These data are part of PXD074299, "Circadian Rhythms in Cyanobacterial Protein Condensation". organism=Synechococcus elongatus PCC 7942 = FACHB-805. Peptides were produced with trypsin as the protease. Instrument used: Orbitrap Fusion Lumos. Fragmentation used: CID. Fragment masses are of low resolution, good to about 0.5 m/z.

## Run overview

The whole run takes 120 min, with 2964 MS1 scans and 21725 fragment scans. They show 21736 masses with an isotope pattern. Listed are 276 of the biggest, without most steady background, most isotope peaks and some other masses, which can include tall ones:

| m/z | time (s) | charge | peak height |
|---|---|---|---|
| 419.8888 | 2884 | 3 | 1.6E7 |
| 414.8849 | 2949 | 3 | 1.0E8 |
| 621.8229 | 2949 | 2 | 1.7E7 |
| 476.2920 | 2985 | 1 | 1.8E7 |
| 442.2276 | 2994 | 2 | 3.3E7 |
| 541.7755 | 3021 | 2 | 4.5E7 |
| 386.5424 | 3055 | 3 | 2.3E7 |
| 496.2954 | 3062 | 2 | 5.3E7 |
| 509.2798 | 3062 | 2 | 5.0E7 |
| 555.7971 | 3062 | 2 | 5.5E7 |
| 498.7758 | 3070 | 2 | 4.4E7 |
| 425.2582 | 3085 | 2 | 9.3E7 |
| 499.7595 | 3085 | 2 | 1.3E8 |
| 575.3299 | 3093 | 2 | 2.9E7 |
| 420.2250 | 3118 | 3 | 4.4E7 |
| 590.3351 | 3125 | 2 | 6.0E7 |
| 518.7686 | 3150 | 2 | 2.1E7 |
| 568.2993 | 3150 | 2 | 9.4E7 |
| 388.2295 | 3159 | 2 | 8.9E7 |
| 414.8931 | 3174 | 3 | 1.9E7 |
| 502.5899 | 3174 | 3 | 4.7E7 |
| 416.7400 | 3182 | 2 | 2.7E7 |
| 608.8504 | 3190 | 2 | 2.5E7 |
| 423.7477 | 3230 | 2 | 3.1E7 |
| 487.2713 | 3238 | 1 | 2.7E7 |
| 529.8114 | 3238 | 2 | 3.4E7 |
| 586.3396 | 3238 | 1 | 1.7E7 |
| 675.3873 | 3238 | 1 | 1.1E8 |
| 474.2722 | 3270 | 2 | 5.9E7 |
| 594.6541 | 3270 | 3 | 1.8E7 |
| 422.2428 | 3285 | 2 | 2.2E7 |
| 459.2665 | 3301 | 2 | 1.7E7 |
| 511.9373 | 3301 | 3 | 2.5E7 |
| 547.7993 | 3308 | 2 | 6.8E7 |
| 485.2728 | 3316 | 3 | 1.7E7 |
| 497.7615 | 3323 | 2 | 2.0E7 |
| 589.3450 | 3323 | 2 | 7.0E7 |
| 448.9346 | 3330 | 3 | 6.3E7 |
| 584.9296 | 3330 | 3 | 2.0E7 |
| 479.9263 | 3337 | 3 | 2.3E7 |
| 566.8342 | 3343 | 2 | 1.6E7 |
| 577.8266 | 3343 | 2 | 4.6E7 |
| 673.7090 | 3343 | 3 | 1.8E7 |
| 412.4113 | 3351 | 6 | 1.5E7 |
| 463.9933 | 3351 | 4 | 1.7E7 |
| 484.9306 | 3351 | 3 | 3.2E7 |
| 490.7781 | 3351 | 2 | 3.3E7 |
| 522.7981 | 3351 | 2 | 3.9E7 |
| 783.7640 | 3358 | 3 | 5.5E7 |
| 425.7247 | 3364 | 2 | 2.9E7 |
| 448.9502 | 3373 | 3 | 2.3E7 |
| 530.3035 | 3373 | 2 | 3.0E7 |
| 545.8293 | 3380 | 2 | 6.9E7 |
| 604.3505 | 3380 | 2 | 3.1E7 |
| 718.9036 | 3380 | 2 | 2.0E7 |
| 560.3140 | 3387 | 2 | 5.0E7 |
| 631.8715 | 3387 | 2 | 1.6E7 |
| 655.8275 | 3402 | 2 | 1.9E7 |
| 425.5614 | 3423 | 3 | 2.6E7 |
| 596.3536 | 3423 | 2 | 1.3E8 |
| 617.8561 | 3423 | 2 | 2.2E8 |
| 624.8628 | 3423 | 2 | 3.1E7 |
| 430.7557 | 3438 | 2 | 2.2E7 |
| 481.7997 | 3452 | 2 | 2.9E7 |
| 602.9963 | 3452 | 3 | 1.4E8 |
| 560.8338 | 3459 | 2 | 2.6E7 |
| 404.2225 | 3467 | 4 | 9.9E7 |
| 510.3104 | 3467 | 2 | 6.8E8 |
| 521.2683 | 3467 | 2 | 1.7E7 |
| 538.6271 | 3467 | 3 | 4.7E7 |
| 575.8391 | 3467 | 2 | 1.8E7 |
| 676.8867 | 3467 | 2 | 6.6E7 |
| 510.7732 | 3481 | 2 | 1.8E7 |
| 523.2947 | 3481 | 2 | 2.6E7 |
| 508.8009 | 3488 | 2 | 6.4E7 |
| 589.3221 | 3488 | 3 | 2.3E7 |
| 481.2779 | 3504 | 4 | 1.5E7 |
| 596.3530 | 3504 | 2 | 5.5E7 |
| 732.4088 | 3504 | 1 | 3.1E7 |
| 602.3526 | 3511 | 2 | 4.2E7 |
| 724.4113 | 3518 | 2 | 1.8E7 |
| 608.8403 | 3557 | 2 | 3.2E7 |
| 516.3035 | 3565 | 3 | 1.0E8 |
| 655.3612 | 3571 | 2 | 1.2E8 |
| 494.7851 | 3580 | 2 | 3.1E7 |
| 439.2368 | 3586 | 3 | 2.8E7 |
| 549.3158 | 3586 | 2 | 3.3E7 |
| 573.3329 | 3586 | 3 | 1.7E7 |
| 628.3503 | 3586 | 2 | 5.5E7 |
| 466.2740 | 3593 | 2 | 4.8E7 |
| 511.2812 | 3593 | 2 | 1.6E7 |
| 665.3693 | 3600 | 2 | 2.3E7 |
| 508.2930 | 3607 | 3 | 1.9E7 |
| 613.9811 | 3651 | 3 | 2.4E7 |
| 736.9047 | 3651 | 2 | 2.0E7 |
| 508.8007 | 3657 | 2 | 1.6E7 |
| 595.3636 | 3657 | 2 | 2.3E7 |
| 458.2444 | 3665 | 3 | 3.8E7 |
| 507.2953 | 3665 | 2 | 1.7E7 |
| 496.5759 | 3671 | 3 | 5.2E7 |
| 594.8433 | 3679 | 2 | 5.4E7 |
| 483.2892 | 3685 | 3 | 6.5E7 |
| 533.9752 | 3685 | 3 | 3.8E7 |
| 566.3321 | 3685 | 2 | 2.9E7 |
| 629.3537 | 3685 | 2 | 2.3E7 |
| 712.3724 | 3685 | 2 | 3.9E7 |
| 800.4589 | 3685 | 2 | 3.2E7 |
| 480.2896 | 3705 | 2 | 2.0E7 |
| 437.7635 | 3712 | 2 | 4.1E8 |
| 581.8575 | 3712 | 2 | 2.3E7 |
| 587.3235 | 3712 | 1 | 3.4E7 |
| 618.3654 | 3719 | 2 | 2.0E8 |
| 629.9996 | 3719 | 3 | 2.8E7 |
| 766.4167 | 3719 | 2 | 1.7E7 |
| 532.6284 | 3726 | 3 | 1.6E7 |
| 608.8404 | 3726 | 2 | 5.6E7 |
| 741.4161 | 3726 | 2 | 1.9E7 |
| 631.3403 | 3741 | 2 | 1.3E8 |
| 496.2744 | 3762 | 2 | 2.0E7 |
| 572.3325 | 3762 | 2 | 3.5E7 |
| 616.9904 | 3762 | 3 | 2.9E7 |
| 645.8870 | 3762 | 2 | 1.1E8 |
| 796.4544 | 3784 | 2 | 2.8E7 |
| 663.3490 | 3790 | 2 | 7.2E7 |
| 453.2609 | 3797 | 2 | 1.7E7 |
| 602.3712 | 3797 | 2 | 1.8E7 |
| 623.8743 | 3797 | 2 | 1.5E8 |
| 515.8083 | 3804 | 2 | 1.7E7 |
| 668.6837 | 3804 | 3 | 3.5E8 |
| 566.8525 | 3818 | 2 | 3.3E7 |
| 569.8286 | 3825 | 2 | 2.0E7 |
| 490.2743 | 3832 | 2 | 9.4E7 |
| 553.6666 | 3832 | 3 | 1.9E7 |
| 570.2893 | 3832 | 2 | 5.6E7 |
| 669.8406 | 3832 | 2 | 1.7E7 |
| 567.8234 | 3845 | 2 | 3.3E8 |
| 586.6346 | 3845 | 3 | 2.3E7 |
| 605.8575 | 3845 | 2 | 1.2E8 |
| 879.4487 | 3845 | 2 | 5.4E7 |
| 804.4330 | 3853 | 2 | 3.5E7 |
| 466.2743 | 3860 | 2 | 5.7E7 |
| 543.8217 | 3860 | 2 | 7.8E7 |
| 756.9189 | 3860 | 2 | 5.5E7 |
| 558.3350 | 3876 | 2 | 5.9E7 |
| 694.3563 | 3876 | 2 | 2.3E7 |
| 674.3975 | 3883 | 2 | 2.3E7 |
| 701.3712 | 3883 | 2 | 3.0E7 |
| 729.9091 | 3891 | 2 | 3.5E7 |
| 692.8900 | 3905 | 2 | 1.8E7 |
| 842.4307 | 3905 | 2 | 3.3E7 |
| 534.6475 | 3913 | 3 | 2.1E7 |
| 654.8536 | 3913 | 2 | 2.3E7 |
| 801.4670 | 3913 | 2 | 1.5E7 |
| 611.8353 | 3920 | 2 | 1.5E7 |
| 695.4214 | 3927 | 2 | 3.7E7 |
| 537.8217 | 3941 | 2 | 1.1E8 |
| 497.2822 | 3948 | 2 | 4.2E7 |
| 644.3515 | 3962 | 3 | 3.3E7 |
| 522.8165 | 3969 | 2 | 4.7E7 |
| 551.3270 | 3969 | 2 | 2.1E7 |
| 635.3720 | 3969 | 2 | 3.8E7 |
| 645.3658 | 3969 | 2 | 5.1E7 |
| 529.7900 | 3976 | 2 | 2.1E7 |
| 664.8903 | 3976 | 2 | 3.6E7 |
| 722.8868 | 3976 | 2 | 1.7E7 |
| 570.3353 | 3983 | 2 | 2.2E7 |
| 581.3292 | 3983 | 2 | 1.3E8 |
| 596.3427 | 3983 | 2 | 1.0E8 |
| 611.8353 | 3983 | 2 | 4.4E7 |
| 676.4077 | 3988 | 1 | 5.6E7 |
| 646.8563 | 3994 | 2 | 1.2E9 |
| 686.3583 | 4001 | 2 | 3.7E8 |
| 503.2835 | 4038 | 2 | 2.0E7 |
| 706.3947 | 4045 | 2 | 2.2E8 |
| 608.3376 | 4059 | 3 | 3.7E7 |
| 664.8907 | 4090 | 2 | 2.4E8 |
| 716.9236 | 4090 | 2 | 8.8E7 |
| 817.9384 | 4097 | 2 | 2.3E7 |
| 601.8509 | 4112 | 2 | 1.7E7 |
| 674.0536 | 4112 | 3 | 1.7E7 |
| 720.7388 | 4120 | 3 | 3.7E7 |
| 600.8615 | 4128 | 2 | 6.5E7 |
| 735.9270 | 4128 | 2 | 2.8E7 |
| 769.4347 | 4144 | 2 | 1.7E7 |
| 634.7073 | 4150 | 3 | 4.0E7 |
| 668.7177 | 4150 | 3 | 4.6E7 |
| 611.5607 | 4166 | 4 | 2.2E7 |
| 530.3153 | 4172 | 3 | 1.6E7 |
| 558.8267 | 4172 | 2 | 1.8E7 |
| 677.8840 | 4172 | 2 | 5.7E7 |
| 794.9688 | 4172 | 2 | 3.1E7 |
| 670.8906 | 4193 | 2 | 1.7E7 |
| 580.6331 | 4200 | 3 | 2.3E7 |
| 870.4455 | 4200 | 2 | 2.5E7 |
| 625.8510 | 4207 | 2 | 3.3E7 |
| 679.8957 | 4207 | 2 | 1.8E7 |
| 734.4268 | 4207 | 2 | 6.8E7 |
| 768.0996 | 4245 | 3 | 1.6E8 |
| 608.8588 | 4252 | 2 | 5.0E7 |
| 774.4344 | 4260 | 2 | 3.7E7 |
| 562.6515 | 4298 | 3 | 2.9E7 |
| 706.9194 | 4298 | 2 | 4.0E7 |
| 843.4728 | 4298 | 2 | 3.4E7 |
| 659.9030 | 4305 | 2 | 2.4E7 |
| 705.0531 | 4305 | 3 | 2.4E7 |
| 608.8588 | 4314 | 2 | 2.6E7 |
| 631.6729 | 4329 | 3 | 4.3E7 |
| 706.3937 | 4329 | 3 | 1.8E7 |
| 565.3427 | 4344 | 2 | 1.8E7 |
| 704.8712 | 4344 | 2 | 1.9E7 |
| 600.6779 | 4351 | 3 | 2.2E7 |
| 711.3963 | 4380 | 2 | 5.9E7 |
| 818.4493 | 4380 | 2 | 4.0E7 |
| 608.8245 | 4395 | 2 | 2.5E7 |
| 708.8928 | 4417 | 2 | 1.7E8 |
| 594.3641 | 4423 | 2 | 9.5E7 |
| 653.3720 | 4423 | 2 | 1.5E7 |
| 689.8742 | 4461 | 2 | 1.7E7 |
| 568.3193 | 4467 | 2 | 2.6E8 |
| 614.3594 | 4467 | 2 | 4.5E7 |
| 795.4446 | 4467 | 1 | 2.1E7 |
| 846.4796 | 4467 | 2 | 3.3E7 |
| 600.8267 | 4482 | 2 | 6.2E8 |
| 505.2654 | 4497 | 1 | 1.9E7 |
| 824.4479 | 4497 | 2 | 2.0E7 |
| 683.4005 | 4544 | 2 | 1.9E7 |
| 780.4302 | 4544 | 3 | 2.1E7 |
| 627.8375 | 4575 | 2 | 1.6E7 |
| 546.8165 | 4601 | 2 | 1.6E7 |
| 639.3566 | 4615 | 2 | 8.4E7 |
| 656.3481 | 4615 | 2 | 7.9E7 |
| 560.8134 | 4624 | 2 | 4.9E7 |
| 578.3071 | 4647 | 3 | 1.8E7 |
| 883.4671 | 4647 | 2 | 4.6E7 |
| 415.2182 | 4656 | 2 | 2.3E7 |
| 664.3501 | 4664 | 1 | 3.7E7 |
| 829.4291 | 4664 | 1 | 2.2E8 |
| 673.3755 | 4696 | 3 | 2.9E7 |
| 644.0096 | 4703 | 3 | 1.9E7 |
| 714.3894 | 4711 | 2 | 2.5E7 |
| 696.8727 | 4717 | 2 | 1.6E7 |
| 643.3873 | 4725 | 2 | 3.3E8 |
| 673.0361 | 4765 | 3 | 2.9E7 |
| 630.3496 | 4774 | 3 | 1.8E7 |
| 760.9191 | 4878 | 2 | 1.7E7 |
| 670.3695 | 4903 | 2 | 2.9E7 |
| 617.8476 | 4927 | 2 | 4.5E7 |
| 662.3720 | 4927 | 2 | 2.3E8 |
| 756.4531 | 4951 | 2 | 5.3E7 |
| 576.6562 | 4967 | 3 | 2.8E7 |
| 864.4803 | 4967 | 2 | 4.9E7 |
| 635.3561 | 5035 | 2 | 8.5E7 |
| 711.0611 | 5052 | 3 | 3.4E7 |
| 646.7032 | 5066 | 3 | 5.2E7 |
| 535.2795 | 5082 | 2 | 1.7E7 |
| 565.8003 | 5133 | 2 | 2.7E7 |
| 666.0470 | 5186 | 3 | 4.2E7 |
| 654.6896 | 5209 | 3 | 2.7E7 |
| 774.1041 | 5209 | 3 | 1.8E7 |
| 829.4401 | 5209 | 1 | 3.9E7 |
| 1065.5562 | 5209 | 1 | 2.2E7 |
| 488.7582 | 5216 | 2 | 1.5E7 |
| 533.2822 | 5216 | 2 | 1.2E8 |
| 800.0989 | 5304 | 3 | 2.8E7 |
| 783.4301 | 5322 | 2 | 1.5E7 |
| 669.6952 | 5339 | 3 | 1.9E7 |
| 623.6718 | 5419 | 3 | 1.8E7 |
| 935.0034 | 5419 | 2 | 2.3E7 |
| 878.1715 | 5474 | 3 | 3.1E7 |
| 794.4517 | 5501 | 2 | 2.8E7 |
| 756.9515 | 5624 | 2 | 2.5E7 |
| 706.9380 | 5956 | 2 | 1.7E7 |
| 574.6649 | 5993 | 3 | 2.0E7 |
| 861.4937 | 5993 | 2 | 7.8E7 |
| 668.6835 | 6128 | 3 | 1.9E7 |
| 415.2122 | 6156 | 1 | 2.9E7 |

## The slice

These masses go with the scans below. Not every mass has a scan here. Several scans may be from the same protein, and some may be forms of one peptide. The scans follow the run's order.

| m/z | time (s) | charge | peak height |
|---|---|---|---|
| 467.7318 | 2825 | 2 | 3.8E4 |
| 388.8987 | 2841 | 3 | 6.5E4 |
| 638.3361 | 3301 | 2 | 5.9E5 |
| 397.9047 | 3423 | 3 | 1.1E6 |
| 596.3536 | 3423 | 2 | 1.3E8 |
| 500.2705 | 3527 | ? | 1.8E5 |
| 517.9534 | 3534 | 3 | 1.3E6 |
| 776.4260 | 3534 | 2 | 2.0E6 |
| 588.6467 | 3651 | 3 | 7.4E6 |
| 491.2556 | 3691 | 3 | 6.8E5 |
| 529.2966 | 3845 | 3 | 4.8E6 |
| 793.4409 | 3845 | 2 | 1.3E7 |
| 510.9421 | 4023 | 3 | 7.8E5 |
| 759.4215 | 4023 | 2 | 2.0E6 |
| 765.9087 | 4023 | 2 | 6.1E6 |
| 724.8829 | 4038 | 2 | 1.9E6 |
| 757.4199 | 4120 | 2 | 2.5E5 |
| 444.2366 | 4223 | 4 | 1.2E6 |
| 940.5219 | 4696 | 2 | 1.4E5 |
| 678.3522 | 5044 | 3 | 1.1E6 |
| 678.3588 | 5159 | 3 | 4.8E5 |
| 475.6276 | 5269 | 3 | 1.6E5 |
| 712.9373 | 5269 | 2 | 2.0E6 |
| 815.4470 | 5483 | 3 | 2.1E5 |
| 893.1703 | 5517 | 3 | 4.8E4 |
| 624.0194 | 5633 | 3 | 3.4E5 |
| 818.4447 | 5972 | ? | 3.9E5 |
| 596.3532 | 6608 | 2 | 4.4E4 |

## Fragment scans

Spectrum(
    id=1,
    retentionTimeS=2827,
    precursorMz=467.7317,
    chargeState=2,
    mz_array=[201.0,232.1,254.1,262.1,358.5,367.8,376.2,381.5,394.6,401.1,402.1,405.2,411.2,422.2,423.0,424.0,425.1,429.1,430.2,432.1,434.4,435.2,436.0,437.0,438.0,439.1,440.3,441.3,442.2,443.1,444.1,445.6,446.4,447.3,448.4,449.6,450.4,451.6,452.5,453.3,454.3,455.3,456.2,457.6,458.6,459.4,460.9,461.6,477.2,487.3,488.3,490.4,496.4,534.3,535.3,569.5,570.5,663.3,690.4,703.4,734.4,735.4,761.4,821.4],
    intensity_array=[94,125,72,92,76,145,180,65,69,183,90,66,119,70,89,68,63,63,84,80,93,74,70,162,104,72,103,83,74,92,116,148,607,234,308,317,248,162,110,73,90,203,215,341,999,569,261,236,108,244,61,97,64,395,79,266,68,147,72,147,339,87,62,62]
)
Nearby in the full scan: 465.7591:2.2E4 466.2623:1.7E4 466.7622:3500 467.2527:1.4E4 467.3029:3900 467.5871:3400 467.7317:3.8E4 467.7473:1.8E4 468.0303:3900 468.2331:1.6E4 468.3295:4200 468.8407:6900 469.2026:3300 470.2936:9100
First choice: LSAEGTGSGR
Confidence in the match: 0.99
Other contenders: none found
Source protein: Carboxysome shell protein CcmK4 (ccmK4, Q31RK2)
Peak labels:
458.6	prec-H2O²⁺
534.3	y6
734.4	y8
401.1	b4
376.2	y4
703.4	b8
663.3	y7
367.8	y8²⁺
232.1	y2
411.2	y9²⁺
477.2	y5
440.3	b5-H2O
201.0	b2
735.4	y8 13C
430.2	a5
535.3	y6 13C
821.4	y9

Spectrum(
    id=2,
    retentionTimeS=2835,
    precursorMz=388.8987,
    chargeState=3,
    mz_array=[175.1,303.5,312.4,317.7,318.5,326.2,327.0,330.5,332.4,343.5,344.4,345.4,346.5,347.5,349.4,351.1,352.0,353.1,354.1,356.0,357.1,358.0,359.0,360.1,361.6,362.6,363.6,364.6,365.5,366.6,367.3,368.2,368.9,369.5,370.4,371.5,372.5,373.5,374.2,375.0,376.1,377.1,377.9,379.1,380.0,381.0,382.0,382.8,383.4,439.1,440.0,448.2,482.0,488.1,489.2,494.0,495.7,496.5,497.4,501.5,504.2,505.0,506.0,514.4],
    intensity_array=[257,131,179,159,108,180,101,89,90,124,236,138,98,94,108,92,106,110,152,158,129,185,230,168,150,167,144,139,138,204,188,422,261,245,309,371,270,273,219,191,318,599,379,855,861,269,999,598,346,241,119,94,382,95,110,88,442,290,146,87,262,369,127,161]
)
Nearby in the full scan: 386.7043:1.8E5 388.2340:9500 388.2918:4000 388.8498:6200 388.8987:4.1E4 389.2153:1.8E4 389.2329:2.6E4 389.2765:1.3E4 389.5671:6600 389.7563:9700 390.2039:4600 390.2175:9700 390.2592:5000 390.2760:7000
First choice: [+229.1629]-RHQEPLR
Confidence in the match: 0.70
Other contenders: none found
Source protein: 1,4-alpha-glucan branching enzyme GlgB (glgB, P16954), if the peptide is right
Peak labels:
495.7	b6²⁺
175.1	y1
514.4	y4

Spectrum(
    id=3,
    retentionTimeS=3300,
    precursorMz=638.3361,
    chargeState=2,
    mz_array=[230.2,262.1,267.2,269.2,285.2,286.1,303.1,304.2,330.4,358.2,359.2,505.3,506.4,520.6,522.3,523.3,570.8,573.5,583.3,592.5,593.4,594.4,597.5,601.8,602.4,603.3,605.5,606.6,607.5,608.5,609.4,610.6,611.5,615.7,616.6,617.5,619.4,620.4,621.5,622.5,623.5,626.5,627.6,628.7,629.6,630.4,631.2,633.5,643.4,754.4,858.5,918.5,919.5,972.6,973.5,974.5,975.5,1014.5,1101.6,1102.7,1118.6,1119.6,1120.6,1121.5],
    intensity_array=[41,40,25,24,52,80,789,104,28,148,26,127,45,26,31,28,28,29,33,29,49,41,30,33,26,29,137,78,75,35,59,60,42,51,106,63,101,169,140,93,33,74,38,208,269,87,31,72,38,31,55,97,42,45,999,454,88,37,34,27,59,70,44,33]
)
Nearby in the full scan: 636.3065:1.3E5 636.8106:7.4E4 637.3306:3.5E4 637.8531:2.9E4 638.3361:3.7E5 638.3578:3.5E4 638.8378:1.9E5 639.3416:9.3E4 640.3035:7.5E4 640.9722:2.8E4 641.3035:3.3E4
First choice: [+229.1629]-QFQPQDQR
Confidence in the match: 0.98
Other contenders: none found
Source protein: Homocysteine biosynthesis enzyme sulfur-incorporation domain-containing protein (Synpcc7942_0414, Q31R73)
Peak labels:
973.5	b6
303.1	y2
974.5	b6 13C
629.6	prec-H2O²⁺
358.2	b1
605.5	a3
505.3	b2
918.5	y7
286.1	y2-NH3
633.5	b3
858.5	b5
285.2	y2-H2O
506.4	b2 13C
919.5	y7 13C
643.4	y5
1101.6	b7
754.4	y6-NH3
330.4	a1
1102.7	b7 13C
359.2	b1 13C

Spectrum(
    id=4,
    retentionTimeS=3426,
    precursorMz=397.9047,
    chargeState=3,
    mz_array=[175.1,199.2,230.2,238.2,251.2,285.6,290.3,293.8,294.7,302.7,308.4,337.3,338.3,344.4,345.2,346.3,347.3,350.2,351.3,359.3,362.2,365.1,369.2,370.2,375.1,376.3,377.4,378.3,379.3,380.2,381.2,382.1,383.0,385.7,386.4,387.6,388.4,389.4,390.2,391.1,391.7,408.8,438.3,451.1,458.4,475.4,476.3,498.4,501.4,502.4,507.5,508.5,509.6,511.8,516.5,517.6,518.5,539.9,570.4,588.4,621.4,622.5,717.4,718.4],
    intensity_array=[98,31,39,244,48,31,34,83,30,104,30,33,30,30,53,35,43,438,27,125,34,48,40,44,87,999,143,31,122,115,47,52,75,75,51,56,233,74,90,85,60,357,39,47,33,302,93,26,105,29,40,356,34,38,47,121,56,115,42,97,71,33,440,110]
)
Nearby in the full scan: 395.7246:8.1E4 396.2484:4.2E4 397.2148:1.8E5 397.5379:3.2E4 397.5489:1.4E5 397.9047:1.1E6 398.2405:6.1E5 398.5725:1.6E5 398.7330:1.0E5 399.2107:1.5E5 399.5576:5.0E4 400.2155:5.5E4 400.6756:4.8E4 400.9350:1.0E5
First choice: [+229.1629]-GDVSEVK[+229.1629]
Confidence in the match: 0.98
Other contenders: none found
Source protein: Carboxysome shell protein CcmK4 (ccmK4, Q31RK2)
Peak labels:
376.3	y1
717.4	b5
350.2	b5-H2O²⁺
408.8	b6²⁺
475.4	y2
238.2	y2²⁺
377.4	y1 13C
359.3	b5²⁺ or y1-NH3
718.4	b5 13C
501.4	b3
302.7	y3²⁺
588.4	b4
476.3	y2 13C
502.4	b3 13C

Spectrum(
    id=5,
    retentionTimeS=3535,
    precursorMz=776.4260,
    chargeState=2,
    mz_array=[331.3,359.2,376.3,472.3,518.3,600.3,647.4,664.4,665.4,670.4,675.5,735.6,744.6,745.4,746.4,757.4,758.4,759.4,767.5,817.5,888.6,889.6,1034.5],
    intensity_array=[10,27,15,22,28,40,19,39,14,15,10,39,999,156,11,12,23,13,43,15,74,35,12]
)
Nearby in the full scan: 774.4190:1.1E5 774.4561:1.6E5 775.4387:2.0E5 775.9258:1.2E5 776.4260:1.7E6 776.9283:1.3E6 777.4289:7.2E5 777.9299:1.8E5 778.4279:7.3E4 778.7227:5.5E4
First choice: [+229.1629]-TAM[+15.9949]DAGIEAAK[+229.1629]
Confidence in the match: 0.90
Other contenders: none found
Source protein: Carboxysome shell protein CcmK4 (ccmK4, Q31RK2)
Peak labels:
888.6	y7
767.5	prec-H2O²⁺
664.4	b4
889.6	y7 13C
518.3	y3
359.2	y1-NH3
647.4	y4
376.3	y1
665.4	b4 13C
1034.5	b8

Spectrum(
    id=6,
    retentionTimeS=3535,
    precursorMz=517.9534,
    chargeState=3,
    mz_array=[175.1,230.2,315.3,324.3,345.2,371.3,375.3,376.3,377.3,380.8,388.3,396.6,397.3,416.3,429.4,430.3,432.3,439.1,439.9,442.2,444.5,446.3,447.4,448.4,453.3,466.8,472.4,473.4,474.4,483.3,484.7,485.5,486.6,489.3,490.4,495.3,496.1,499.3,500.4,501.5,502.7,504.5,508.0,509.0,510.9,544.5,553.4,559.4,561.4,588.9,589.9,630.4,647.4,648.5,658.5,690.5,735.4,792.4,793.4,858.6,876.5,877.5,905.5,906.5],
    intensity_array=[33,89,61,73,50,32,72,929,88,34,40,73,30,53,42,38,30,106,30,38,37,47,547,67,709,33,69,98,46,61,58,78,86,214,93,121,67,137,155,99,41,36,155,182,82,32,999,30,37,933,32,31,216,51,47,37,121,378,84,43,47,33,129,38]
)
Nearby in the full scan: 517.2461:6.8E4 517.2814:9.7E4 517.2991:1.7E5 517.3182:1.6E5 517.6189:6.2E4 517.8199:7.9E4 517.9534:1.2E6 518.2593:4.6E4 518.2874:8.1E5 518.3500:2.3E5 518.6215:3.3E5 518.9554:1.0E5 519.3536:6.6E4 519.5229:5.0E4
First choice: [+229.1629]-TAM[+15.9949]DAGIEAAK[+229.1629]
Confidence in the match: 0.99
Other contenders: none found
Source protein: Carboxysome shell protein CcmK4 (ccmK4, Q31RK2)
Peak labels:
553.4	b9²⁺
588.9	b10²⁺
376.3	y1
453.3	b7²⁺
447.4	y2
792.4	b6
647.4	y4
509.0	b8-H2O²⁺
500.4	y3-H2O
905.5	b7
735.4	b5
377.3	y1 13C
793.4	b6 13C
448.4	y2 13C
648.5	y4 13C
429.4	y2-H2O
906.5	b7 13C
380.8	y5²⁺
630.4	y4-NH3

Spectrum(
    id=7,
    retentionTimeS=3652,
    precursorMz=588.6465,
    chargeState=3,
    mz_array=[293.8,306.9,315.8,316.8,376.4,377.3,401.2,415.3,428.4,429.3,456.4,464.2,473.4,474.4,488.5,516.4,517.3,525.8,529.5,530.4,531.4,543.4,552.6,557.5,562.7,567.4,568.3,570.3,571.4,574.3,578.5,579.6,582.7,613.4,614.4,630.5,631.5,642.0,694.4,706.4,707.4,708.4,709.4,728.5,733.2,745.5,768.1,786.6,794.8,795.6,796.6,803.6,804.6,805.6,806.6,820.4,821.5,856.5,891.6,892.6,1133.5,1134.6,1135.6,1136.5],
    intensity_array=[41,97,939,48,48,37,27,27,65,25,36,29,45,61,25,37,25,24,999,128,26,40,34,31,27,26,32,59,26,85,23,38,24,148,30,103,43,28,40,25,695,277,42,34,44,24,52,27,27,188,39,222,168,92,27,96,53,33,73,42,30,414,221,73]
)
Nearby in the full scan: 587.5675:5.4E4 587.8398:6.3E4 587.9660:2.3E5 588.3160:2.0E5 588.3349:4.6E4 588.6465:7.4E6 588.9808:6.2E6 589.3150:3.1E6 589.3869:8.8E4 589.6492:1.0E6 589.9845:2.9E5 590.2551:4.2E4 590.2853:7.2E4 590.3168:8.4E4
First choice: [+229.1629]-FSQDLAQDPTTRR
Confidence in the match: 0.99
Other contenders: none found
Source protein: Photosystem I P700 chlorophyll a apoprotein A2 (psaB, Q31LJ1)
Peak labels:
529.5	y9²⁺
315.8	y8³⁺ or y5²⁺
707.4	b4
1134.6	b8
708.4	b4 13C
803.6	b5-NH3
1135.6	b8 13C
795.6	b12²⁺
613.4	y5-NH3
630.5	y5
820.4	b5
574.3	b3-H2O
891.6	b6
821.5	b5 13C
631.5	y5 13C
892.6	b6 13C
694.4	y12²⁺
516.4	y4-NH3
614.4	y5-NH3 13C
464.2	b2
745.5	y6

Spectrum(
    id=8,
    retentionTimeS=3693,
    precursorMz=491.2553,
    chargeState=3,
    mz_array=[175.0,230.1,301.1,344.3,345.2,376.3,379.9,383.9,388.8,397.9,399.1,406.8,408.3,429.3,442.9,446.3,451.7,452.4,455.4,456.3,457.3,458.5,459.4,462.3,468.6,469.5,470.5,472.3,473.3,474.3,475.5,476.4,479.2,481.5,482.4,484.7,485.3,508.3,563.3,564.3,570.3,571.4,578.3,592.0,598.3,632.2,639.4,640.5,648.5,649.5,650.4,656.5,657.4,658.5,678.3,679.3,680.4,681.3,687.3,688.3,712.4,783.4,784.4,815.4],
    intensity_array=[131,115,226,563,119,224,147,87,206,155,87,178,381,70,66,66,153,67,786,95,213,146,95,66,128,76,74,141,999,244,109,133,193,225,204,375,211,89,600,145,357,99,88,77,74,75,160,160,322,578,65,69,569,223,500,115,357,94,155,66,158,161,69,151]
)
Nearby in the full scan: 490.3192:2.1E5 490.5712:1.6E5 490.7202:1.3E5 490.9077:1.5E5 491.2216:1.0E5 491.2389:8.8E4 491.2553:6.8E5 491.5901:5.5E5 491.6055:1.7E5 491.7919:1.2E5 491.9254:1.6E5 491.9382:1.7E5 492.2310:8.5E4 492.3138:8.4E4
First choice: unidentified

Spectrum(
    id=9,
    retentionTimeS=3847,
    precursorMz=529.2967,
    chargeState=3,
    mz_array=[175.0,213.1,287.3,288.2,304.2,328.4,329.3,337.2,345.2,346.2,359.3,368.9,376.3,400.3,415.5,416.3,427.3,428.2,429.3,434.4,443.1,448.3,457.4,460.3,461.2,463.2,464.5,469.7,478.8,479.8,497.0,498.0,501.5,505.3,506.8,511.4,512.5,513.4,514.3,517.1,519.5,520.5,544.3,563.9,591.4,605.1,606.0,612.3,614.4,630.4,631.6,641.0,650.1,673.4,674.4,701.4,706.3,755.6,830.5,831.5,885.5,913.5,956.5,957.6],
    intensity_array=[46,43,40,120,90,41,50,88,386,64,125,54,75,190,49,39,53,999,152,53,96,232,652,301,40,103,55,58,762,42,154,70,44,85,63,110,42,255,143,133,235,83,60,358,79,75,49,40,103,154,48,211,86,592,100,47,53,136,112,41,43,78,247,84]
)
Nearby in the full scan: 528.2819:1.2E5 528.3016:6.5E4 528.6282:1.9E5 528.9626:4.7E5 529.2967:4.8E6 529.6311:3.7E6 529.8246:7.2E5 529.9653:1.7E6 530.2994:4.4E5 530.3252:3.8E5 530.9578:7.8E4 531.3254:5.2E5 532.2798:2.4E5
First choice: [+229.1629]-VSQEPDAVATAIR
Confidence in the match: 0.99
Other contenders: none found
Source protein: Glycine--tRNA ligase beta subunit (glyS, Q31SB9)
Peak labels:
478.8	b7²⁺
457.4	y9²⁺
673.4	b4
563.9	b9²⁺
460.3	y4
956.5	b7
519.5	b8-H2O²⁺
448.3	y9-H2O²⁺
641.0	b11-H2O²⁺
630.4	y6
359.3	y3
288.2	y2
614.4	b10²⁺
674.4	b4 13C
443.1	b6²⁺
337.2	b4²⁺
650.1	b11²⁺
957.6	b7 13C
913.5	y9
544.3	b3
706.3	b12²⁺
329.3	b1
631.6	y6 13C
701.4	y7
885.5	b6
461.2	y4 13C
416.3	b2

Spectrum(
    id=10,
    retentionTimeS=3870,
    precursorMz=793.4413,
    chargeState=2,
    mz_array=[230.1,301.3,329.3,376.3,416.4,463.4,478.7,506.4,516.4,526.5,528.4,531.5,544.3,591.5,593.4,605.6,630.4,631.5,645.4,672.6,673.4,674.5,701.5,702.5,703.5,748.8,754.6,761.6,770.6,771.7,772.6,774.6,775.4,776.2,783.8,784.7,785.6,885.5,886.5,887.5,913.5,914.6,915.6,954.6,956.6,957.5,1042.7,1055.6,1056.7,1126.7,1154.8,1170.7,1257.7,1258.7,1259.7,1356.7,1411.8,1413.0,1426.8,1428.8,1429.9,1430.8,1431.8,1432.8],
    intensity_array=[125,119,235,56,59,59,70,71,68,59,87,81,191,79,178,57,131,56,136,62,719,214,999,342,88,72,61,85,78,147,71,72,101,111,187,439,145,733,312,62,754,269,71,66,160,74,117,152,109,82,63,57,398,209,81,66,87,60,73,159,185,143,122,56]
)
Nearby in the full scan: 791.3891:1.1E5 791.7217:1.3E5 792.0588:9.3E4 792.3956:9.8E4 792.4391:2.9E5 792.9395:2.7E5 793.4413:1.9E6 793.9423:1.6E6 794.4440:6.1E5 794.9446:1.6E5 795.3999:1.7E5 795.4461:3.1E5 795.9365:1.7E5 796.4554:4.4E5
Same neutral mass as scan 9, at another charge and at about the same time. Recurring here: scan 9's b2, b3, b4, b6, b7, y6, y7 and y9.
First choice: [+229.1629]-VSQEPDAVATAIR
Confidence in the match: 0.99
Other contenders: none found
Source protein: Glycine--tRNA ligase beta subunit (glyS, Q31SB9)
Peak labels:
701.5	y7
913.5	y9
885.5	b6
673.4	b4
784.7	prec-H2O²⁺
1257.7	y12
702.5	y7 13C
886.5	b6 13C
914.6	y9 13C
329.3	b1
674.5	b4 13C
1258.7	y12 13C
544.3	b3
956.6	b7
1055.6	b8
645.4	a4
630.4	y6
301.3	a1
1042.7	y10
1056.7	b8 13C
1411.8	b12
1126.7	b9
531.5	y5
770.6	b5
957.5	b7 13C
516.4	a3
1413.0	b12 13C
416.4	b2
526.5	b3-H2O
1170.7	y11
631.5	y6 13C

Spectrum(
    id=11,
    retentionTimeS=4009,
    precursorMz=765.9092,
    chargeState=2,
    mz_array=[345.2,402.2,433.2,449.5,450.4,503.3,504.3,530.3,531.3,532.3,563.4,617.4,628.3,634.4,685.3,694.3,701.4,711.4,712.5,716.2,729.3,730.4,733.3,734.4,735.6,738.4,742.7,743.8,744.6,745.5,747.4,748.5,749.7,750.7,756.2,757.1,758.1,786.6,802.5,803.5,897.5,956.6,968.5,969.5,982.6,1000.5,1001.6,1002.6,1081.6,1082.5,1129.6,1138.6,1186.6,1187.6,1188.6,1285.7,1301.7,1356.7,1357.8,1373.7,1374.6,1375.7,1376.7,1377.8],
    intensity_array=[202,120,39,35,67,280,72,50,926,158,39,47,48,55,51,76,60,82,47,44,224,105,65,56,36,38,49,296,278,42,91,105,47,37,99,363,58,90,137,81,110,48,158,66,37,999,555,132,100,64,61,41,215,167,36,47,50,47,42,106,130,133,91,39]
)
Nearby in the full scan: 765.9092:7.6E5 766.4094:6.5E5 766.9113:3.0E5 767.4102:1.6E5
First choice: [+229.1629]-DGEPTPAAIGFAR
Confidence in the match: 0.99
Other contenders: none found
Source protein: Glycine--tRNA ligase beta subunit (glyS, Q31SB9)
Peak labels:
1000.5	y10
531.3	b3
1001.6	y10 13C
757.1	prec-H2O²⁺
503.3	a3
729.3	b5
1186.6	y12
345.2	b1
1187.6	y12 13C
532.3	b3 13C
968.5	b8
802.5	y8
402.2	b2
897.5	b7
730.4	b5 13C
1081.6	b9
711.4	b5-H2O
803.5	y8 13C
450.4	y4
969.5	b8 13C
1082.5	b9 13C
1129.6	y11
701.4	a5
634.4	y6
628.3	b4
617.4	y6-NH3
712.5	b5-H2O 13C
1356.7	b12
1285.7	b11
1357.8	b12 13C
1138.6	b10
433.2	y4-NH3
563.4	y5
982.6	y10-H2O

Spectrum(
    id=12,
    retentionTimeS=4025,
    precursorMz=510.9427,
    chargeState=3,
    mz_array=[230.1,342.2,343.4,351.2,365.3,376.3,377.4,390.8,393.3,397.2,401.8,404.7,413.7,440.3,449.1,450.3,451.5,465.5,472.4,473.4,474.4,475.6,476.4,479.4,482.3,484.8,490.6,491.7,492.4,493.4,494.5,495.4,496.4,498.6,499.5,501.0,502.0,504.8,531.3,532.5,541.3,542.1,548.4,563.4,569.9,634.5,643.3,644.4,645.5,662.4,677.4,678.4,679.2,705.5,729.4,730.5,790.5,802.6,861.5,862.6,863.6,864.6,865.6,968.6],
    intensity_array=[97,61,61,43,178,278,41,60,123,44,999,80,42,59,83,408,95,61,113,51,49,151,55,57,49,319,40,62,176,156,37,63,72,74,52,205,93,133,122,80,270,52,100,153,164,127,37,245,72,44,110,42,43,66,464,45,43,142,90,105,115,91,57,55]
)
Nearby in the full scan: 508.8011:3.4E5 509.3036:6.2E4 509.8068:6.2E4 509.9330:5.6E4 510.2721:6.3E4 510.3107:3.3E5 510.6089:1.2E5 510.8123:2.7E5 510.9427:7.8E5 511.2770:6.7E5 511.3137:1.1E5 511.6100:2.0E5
Same neutral mass as scan 11, at another charge and at about the same time. Shared peaks include that scan's b3, b5, b8, y4, y5, y6 and y8.
First choice: [+229.1629]-DGEPTPAAIGFAR
Confidence in the match: 0.99
Other contenders: none found
Source protein: Glycine--tRNA ligase beta subunit (glyS, Q31SB9)
Peak labels:
401.8	y8²⁺
729.4	b5
450.3	y4
484.8	b8²⁺
376.3	y3-NH3
541.3	b9²⁺
501.0	y10²⁺
365.3	b5²⁺
569.9	b10²⁺
563.4	y5
802.6	y8
634.5	y6
393.3	y3
531.3	b3
451.5	y4 13C
449.1	b7²⁺
705.5	y7
440.3	b7-H2O²⁺
968.6	b8
730.5	b5 13C
377.4	y3-NH3 13C

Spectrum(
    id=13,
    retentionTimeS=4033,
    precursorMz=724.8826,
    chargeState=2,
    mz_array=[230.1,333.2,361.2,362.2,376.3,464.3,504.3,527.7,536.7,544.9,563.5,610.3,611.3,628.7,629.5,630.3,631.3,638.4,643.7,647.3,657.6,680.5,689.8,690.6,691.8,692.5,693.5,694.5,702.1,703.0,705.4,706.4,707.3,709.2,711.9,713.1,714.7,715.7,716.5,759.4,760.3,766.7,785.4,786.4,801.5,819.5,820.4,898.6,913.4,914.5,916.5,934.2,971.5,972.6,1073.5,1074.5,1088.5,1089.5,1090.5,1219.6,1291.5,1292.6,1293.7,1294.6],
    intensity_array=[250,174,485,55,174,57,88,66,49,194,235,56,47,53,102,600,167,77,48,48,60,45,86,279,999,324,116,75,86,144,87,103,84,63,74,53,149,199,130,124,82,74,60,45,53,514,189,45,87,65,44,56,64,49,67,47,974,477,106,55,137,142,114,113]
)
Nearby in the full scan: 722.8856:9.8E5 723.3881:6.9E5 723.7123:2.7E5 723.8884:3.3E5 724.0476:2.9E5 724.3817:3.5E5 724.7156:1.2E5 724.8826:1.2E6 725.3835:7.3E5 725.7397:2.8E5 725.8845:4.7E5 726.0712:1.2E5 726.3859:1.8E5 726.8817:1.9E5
First choice: [+229.1629]-MPGDEWQK[+229.1629]
Confidence in the match: 0.99
Other contenders: none found
Source protein: 1,4-alpha-glucan branching enzyme GlgB (glgB, P16954)
Peak labels:
1088.5	y7
630.3	b4
819.5	y4
361.2	b1
1089.5	y7 13C
544.9	y7²⁺
820.4	y4 13C
376.3	y1
333.2	a1
631.3	b4 13C
759.4	b5
504.3	y2
1073.5	b7
362.2	b1 13C
801.5	y4-H2O
1074.5	b7 13C
916.5	y5-H2O

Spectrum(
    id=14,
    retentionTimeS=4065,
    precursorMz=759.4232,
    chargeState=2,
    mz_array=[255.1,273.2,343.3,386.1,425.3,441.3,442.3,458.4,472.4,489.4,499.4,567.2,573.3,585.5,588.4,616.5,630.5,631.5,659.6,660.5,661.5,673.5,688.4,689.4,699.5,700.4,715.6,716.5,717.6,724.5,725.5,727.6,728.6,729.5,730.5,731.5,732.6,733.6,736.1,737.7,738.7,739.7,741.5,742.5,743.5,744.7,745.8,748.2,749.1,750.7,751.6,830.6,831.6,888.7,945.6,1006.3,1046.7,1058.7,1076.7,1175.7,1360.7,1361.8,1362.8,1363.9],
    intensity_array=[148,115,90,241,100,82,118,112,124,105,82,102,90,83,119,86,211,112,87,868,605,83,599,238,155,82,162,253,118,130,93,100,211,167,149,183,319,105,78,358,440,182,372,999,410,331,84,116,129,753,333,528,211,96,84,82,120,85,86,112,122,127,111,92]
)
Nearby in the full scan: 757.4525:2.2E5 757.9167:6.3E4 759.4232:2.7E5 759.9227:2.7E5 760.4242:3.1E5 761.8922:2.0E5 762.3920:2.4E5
First choice: [+229.1629]-LETN[+0.9840]SITSPGLR
Confidence in the match: 0.99
Other contenders: none found
Source protein: Probable porin major outer membrane protein (Synpcc7942_1635, Q31MQ4)
Peak labels:
660.5	a4
750.7	prec-H2O²⁺
688.4	b4
830.6	y8
743.5	y7
689.4	b4 13C
630.5	y6
831.6	y8 13C
472.4	b2
1046.7	y10
588.4	y11²⁺
442.3	y4
631.5	y6 13C
1175.7	y11
425.3	y4-NH3
888.7	b6
343.3	b1
573.3	b3
1076.7	b8
1058.7	b8-H2O
945.6	y9

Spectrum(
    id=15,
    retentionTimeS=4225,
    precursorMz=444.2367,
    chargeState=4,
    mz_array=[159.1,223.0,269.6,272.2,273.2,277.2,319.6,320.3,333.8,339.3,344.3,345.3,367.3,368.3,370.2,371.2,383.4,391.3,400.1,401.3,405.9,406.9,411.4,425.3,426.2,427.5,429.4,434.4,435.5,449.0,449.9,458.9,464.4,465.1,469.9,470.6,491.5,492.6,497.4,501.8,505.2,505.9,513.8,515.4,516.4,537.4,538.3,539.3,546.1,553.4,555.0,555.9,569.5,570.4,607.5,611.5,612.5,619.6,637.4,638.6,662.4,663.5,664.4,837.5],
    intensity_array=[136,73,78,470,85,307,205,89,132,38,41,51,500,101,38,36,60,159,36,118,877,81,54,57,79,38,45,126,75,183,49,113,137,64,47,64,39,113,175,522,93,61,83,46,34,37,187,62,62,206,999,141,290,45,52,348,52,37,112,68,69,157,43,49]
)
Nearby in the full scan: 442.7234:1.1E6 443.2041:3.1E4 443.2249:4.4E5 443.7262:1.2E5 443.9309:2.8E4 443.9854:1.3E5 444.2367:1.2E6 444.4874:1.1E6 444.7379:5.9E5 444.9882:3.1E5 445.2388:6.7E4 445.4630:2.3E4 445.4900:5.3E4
First choice: [+229.1629]-HWLDDLQVHEPR
Confidence in the match: 0.99
Other contenders: none found
Source protein: Mo-dependent nitrogenase C-terminal domain-containing protein (Synpcc7942_1141, Q31P48)
Peak labels:
555.0	y9²⁺
501.8	b10³⁺
367.3	b1
272.2	y2
611.5	y10²⁺
277.2	b2²⁺
569.5	b7²⁺
553.4	b2
538.3	y4
449.0	b5²⁺
497.4	y8²⁺
391.3	b4²⁺
159.1	W immonium
333.8	b3²⁺
401.3	y3
458.9	b9³⁺
637.4	y5
368.3	b1 13C
505.2	b6²⁺
539.3	y4 13C
339.3	a1

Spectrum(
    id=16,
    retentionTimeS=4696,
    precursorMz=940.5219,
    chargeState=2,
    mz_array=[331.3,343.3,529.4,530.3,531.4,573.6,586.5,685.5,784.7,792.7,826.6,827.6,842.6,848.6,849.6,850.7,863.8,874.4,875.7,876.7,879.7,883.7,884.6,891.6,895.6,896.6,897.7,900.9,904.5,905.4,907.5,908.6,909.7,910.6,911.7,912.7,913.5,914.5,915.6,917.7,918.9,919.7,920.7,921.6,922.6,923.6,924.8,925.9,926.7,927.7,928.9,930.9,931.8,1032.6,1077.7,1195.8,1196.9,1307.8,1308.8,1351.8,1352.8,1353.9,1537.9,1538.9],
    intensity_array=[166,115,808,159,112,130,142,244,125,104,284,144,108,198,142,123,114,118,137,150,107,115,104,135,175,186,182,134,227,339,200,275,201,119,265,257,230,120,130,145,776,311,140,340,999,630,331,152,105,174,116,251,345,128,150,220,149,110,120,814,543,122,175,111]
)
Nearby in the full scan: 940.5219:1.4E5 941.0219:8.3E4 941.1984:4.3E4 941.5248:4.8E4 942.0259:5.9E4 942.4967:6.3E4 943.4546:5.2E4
First choice: [+229.1629]-LADGVYTQTEATLLR
Confidence in the match: 0.99
Other contenders: none found
Source protein: Mo-dependent nitrogenase C-terminal domain-containing protein (Synpcc7942_1141, Q31P48)
Peak labels:
1351.8	y12
529.4	b3
1352.8	y12 13C
931.8	prec-H2O²⁺
921.6	a7
685.5	b5
1195.8	y10
848.6	b6
1537.9	y14
530.3	b3 13C
1077.7	b8
1196.9	y10 13C
586.5	b4
573.6	y5
1032.6	y9
343.3	b1
1538.9	y14 13C
1307.8	b10

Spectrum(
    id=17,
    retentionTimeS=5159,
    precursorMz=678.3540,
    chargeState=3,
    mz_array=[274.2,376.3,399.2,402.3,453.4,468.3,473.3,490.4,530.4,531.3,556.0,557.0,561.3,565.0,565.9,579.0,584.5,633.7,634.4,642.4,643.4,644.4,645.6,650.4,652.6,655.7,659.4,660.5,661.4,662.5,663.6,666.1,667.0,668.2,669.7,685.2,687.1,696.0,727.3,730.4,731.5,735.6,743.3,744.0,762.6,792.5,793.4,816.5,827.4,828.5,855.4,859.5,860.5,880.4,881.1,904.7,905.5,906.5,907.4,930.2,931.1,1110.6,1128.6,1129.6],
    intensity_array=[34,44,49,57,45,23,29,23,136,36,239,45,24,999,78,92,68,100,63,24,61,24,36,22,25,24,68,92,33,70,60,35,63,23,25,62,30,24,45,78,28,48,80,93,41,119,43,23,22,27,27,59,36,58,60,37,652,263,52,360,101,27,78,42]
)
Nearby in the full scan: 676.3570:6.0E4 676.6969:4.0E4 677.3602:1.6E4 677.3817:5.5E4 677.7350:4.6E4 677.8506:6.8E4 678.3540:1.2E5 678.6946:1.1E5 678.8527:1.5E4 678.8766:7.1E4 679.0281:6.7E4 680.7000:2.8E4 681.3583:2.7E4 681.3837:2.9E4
First choice: [+229.1629]-FGDWGIPTAESLQQVR
Confidence in the match: 0.90
Other contenders: none found
Source protein: Isopentenyl-diphosphate delta-isomerase (fni, Q5N019)
Peak labels:
565.0	y10²⁺
905.5	b6
930.2	b15²⁺
906.5	b6 13C
556.0	y10-H2O²⁺
530.4	y4
792.5	b5
579.0	b9-H2O²⁺
730.4	y6
1128.6	y10
643.4	y5
859.5	y7
402.3	y3
793.4	b5 13C
1129.6	y10 13C
860.5	y7 13C
274.2	y2
731.5	y6 13C
644.4	y5 13C

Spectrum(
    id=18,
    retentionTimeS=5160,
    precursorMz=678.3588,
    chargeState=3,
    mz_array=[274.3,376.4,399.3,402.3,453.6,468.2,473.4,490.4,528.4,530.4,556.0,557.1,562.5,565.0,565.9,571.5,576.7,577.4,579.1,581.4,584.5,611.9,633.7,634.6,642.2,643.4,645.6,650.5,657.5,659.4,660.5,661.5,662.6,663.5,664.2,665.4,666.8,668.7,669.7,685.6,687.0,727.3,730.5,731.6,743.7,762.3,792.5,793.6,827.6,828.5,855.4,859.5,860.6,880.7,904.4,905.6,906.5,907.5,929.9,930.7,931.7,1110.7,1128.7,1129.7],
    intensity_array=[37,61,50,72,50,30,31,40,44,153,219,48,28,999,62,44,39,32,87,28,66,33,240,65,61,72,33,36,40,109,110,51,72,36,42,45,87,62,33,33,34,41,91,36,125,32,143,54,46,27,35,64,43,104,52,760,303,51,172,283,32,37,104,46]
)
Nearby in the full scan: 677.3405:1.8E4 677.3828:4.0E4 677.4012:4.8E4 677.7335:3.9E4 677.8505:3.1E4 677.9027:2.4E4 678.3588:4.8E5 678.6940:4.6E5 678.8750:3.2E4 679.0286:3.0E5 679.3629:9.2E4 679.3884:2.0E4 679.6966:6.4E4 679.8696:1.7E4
The same precursor as scan 17 and at about the same time. The peaks in common include scan 17's b15²⁺, y2, y3, y4, y6, y7, y10 and y10²⁺.
First choice: [+229.1629]-FGDWGIPTAESLQQVR
Confidence in the match: 0.99
Other contenders: none found
Source protein: Isopentenyl-diphosphate delta-isomerase (fni, Q5N019)
Peak labels:
565.0	y10²⁺
905.6	b6
906.5	b6 13C
556.0	y10-H2O²⁺
929.9	b15²⁺
530.4	y4
792.5	b5
880.7	b14²⁺
1128.7	y10
730.5	y6
579.1	b9-H2O²⁺
402.3	y3
859.5	y7
793.6	b5 13C
1129.7	y10 13C
860.6	y7 13C
1110.7	y10-H2O
274.3	y2
731.6	y6 13C

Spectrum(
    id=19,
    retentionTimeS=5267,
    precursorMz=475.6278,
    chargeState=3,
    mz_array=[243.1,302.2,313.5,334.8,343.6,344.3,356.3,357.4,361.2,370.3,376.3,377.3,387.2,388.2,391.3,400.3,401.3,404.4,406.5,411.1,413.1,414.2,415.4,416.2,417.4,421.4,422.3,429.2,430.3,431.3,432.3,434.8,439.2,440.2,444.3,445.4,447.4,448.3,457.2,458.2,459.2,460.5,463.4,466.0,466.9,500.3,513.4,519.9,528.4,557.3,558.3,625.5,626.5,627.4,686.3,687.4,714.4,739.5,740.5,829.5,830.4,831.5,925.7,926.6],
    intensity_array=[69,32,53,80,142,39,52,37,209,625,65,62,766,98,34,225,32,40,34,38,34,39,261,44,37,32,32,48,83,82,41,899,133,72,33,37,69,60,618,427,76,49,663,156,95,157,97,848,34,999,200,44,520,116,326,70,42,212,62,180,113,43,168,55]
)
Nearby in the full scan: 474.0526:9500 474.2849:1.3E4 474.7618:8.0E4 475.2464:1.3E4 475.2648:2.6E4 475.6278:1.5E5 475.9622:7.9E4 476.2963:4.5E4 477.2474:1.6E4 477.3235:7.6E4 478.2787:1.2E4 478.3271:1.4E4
First choice: [+229.1629]-LAVLIEGLPDR
Confidence in the match: 0.99
Other contenders: none found
Source protein: Glycine--tRNA ligase beta subunit (glyS, Q31SB9)
Peak labels:
557.3	y5
434.8	b6²⁺
519.9	b8²⁺
387.2	y3
463.4	b7²⁺
370.3	b5²⁺
457.2	y8²⁺
626.5	b4
686.3	y6
400.3	y7²⁺
739.5	b5
361.2	b5-H2O²⁺
558.3	y5 13C
925.7	b7
500.3	y4
343.6	y6²⁺
627.4	b4 13C
388.2	y3 13C
513.4	b3
687.4	y6 13C
740.5	b5 13C
926.6	b7 13C

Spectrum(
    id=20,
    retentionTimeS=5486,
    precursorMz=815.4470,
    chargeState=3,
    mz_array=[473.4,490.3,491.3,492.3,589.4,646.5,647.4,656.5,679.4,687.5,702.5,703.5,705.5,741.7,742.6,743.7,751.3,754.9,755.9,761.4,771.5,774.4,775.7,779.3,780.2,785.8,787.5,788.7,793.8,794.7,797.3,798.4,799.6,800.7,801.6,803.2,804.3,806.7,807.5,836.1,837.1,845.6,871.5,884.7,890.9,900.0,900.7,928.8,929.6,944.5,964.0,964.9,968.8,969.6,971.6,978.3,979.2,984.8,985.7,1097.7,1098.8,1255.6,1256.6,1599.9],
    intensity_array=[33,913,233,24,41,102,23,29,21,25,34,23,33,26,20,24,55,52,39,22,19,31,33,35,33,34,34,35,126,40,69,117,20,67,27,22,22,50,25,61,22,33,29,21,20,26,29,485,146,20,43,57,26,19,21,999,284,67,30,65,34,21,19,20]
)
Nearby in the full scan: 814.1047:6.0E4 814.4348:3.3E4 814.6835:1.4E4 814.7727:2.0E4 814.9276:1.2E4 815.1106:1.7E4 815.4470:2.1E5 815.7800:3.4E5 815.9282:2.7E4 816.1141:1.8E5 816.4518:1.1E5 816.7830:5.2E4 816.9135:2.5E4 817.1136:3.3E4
First choice: [+229.1629]-LAELSGAIIDQC[+57.0215]VAQGVPFAR
Confidence in the match: 0.99
Other contenders: none found
Source protein: succinate dehydrogenase (Synpcc7942_0641, Q31QJ6)
Peak labels:
978.3	b17²⁺
490.3	y4
928.8	b16²⁺
491.3	y4 13C
646.5	y6
984.8	b8
1097.7	b9
836.1	b14²⁺
589.4	y5
787.5	y14²⁺
1098.8	b9 13C
845.6	y8
774.4	y7
985.7	b8 13C
656.5	b4
871.5	b7
743.7	b5
647.4	y6 13C
944.5	y9
1599.9	b13

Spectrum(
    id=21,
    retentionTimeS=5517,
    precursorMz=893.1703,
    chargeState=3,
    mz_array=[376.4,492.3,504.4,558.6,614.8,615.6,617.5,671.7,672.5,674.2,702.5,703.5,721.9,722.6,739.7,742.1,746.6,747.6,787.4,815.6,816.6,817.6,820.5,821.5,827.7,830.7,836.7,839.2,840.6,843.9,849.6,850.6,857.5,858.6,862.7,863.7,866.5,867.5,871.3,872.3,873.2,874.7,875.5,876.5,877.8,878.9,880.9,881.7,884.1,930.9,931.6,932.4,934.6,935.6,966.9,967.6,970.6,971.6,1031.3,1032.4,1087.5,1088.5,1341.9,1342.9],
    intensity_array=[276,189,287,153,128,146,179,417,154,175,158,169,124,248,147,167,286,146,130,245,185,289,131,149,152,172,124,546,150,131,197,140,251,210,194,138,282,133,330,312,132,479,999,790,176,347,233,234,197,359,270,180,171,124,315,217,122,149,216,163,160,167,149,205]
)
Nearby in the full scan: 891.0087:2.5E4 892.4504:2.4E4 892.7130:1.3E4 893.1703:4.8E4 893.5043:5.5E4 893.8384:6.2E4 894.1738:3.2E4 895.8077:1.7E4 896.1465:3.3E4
First choice: [+229.1629]-TFPVFIN[+0.9840]QTQAQAALAELQK[+229.1629]
Confidence in the match: 0.35
Other contenders: [+229.1629]-TFPVFINQTQAQ[+0.9840]AALAELQK[+229.1629] (0.20); [+229.1629]-TFPVFINQTQ[+0.9840]AQAALAELQK[+229.1629] (0.15); [+229.1629]-TFPVFINQ[+0.9840]TQAQAALAELQK[+229.1629] (0.10)
Localization is not certain.
Source protein: Tic22-like (Synpcc7942_1862, Q31M27), if the peptide is right
Peak labels under the best match:
839.2	b13²⁺
874.7	b14²⁺
930.9	b15²⁺ or y6
966.9	b16²⁺
817.6	y5
504.4	y2
746.6	y4
376.4	y1
1031.3	b17²⁺
617.5	y3
934.6	b6
821.5	b5
739.7	b11²⁺
747.6	y4 13C
935.6	b6 13C

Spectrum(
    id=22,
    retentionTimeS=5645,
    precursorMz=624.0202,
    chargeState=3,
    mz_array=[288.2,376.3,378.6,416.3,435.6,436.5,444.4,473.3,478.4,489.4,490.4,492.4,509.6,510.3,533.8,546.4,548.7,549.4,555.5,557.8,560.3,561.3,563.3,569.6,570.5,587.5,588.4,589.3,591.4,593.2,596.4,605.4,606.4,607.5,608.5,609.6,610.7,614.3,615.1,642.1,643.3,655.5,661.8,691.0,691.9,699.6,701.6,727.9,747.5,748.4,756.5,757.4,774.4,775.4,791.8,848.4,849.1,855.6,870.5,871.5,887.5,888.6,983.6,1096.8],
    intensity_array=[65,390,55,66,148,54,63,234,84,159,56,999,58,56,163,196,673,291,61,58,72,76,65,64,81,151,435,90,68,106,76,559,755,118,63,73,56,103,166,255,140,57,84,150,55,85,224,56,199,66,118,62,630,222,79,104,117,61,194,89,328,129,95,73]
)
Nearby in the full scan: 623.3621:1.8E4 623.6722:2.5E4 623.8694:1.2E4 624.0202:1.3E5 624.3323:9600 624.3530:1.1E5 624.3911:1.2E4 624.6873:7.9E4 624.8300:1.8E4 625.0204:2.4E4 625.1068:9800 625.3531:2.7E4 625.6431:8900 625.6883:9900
First choice: [+229.1629]-AAN[+0.9840]GVLNILWDGQLR
Confidence in the match: 0.90
Other contenders: none found
Source protein: Glycine--tRNA ligase beta subunit (glyS, Q31SB9)
Peak labels:
492.4	b8²⁺
548.7	b9²⁺
774.4	y6
605.4	y10-H2O²⁺
588.4	y5
887.5	y7
642.1	b10²⁺
473.3	y4
775.4	y6 13C
870.5	b7
643.3	b5
888.6	y7 13C
756.5	b6
848.4	b14²⁺
614.3	y10²⁺
983.6	b8
589.3	y5 13C
871.5	b7 13C
699.6	b11²⁺
1096.8	b9
416.3	y3
288.2	y2
444.4	y7²⁺
557.8	y9²⁺
727.9	b12²⁺

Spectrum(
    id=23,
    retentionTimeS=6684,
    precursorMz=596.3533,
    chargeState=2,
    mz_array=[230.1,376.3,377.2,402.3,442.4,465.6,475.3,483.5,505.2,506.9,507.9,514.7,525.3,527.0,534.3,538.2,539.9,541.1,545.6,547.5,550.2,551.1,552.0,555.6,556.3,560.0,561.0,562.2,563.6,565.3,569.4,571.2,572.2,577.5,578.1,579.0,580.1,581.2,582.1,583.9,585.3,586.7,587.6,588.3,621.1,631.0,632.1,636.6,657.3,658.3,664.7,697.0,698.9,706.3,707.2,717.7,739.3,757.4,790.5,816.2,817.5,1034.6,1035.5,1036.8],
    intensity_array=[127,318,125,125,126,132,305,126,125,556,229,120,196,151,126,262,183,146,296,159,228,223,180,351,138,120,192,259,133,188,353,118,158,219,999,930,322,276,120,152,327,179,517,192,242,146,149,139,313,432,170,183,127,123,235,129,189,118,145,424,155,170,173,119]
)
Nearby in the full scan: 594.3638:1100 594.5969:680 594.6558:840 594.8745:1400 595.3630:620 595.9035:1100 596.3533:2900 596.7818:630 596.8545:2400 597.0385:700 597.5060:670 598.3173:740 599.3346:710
First choice: [+229.1629]-GDVSEVK[+229.1629]
Confidence in the match: 0.85
Other contenders: none found
Source protein: Carboxysome shell protein CcmK4 (ccmK4, Q31RK2)
Peak labels:
587.6	prec-H2O²⁺
816.2	b6
376.3	y1
475.3	y2
790.5	y5
402.3	b2

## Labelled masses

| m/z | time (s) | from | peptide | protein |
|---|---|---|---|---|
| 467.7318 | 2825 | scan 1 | LSAEGTGSGR | ccmK4 |
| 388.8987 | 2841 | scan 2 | [+229.1629]-RHQEPLR (uncertain) | glgB, if the peptide is right |
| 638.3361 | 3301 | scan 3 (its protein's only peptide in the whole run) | [+229.1629]-QFQPQDQR | Homocysteine biosynthesis enzyme sulfur-incorporation domain-containing protein (Q31R73) (rests on one peptide) |
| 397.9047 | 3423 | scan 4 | [+229.1629]-GDVSEVK[+229.1629] | ccmK4 |
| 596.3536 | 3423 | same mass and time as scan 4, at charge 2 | [+229.1629]-GDVSEVK[+229.1629] | ccmK4 |
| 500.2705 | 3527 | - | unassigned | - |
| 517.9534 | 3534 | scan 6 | [+229.1629]-TAM[+15.9949]DAGIEAAK[+229.1629] | ccmK4 |
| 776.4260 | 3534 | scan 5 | [+229.1629]-TAM[+15.9949]DAGIEAAK[+229.1629] | ccmK4 |
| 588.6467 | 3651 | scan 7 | [+229.1629]-FSQDLAQDPTTRR | psaB |
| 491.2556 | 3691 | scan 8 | unassigned | - |
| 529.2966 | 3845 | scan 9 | [+229.1629]-VSQEPDAVATAIR | glyS |
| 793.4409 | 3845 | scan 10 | [+229.1629]-VSQEPDAVATAIR | glyS |
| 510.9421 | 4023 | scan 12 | [+229.1629]-DGEPTPAAIGFAR | glyS |
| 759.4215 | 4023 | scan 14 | [+229.1629]-LETN[+0.9840]SITSPGLR | Probable porin major outer membrane protein (Q31MQ4) |
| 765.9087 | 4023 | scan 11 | [+229.1629]-DGEPTPAAIGFAR | glyS |
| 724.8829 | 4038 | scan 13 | [+229.1629]-MPGDEWQK[+229.1629] | glgB |
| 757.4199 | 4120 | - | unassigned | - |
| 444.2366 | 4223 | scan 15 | [+229.1629]-HWLDDLQVHEPR | Mo-dependent nitrogenase C-terminal domain-containing protein (Q31P48) |
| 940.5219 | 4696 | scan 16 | [+229.1629]-LADGVYTQTEATLLR | Mo-dependent nitrogenase C-terminal domain-containing protein (Q31P48) |
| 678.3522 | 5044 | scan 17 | [+229.1629]-FGDWGIPTAESLQQVR | fni |
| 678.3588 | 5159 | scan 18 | [+229.1629]-FGDWGIPTAESLQQVR | fni |
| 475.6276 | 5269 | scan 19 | [+229.1629]-LAVLIEGLPDR | glyS |
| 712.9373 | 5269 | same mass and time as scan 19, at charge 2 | [+229.1629]-LAVLIEGLPDR | glyS |
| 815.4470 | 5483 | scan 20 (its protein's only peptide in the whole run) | [+229.1629]-LAELSGAIIDQC[+57.0215]VAQGVPFAR | succinate dehydrogenase (Q31QJ6) (rests on one peptide) |
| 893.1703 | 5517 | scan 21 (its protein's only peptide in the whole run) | [+229.1629]-TFPVFIN[+0.9840]QTQAQAALAELQK[+229.1629] (only a guess) | Tic22-like (Q31M27), if the peptide is right (rests on one peptide) |
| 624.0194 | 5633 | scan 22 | [+229.1629]-AAN[+0.9840]GVLNILWDGQLR | glyS |
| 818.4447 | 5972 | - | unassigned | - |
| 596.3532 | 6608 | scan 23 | [+229.1629]-GDVSEVK[+229.1629] | ccmK4 |

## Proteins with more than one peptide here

- Scans 1, 4, 5, 6 and 23: 3 peptides of Carboxysome shell protein CcmK4 (ccmK4, Q31RK2). These scans cover residues 49-66 and 103-112 of its 113 residues.
- Scans 9, 10, 11, 12, 19 and 22: 4 peptides of Glycine--tRNA ligase beta subunit (glyS, Q31SB9). These scans cover residues 52-62, 81-93, 433-445 and 497-511 of its 728 residues.
- Scans 15 and 16: 2 peptides of Mo-dependent nitrogenase C-terminal domain-containing protein (Synpcc7942_1141, Q31P48). These scans cover residues 83-97 and 140-151 of its 228 residues.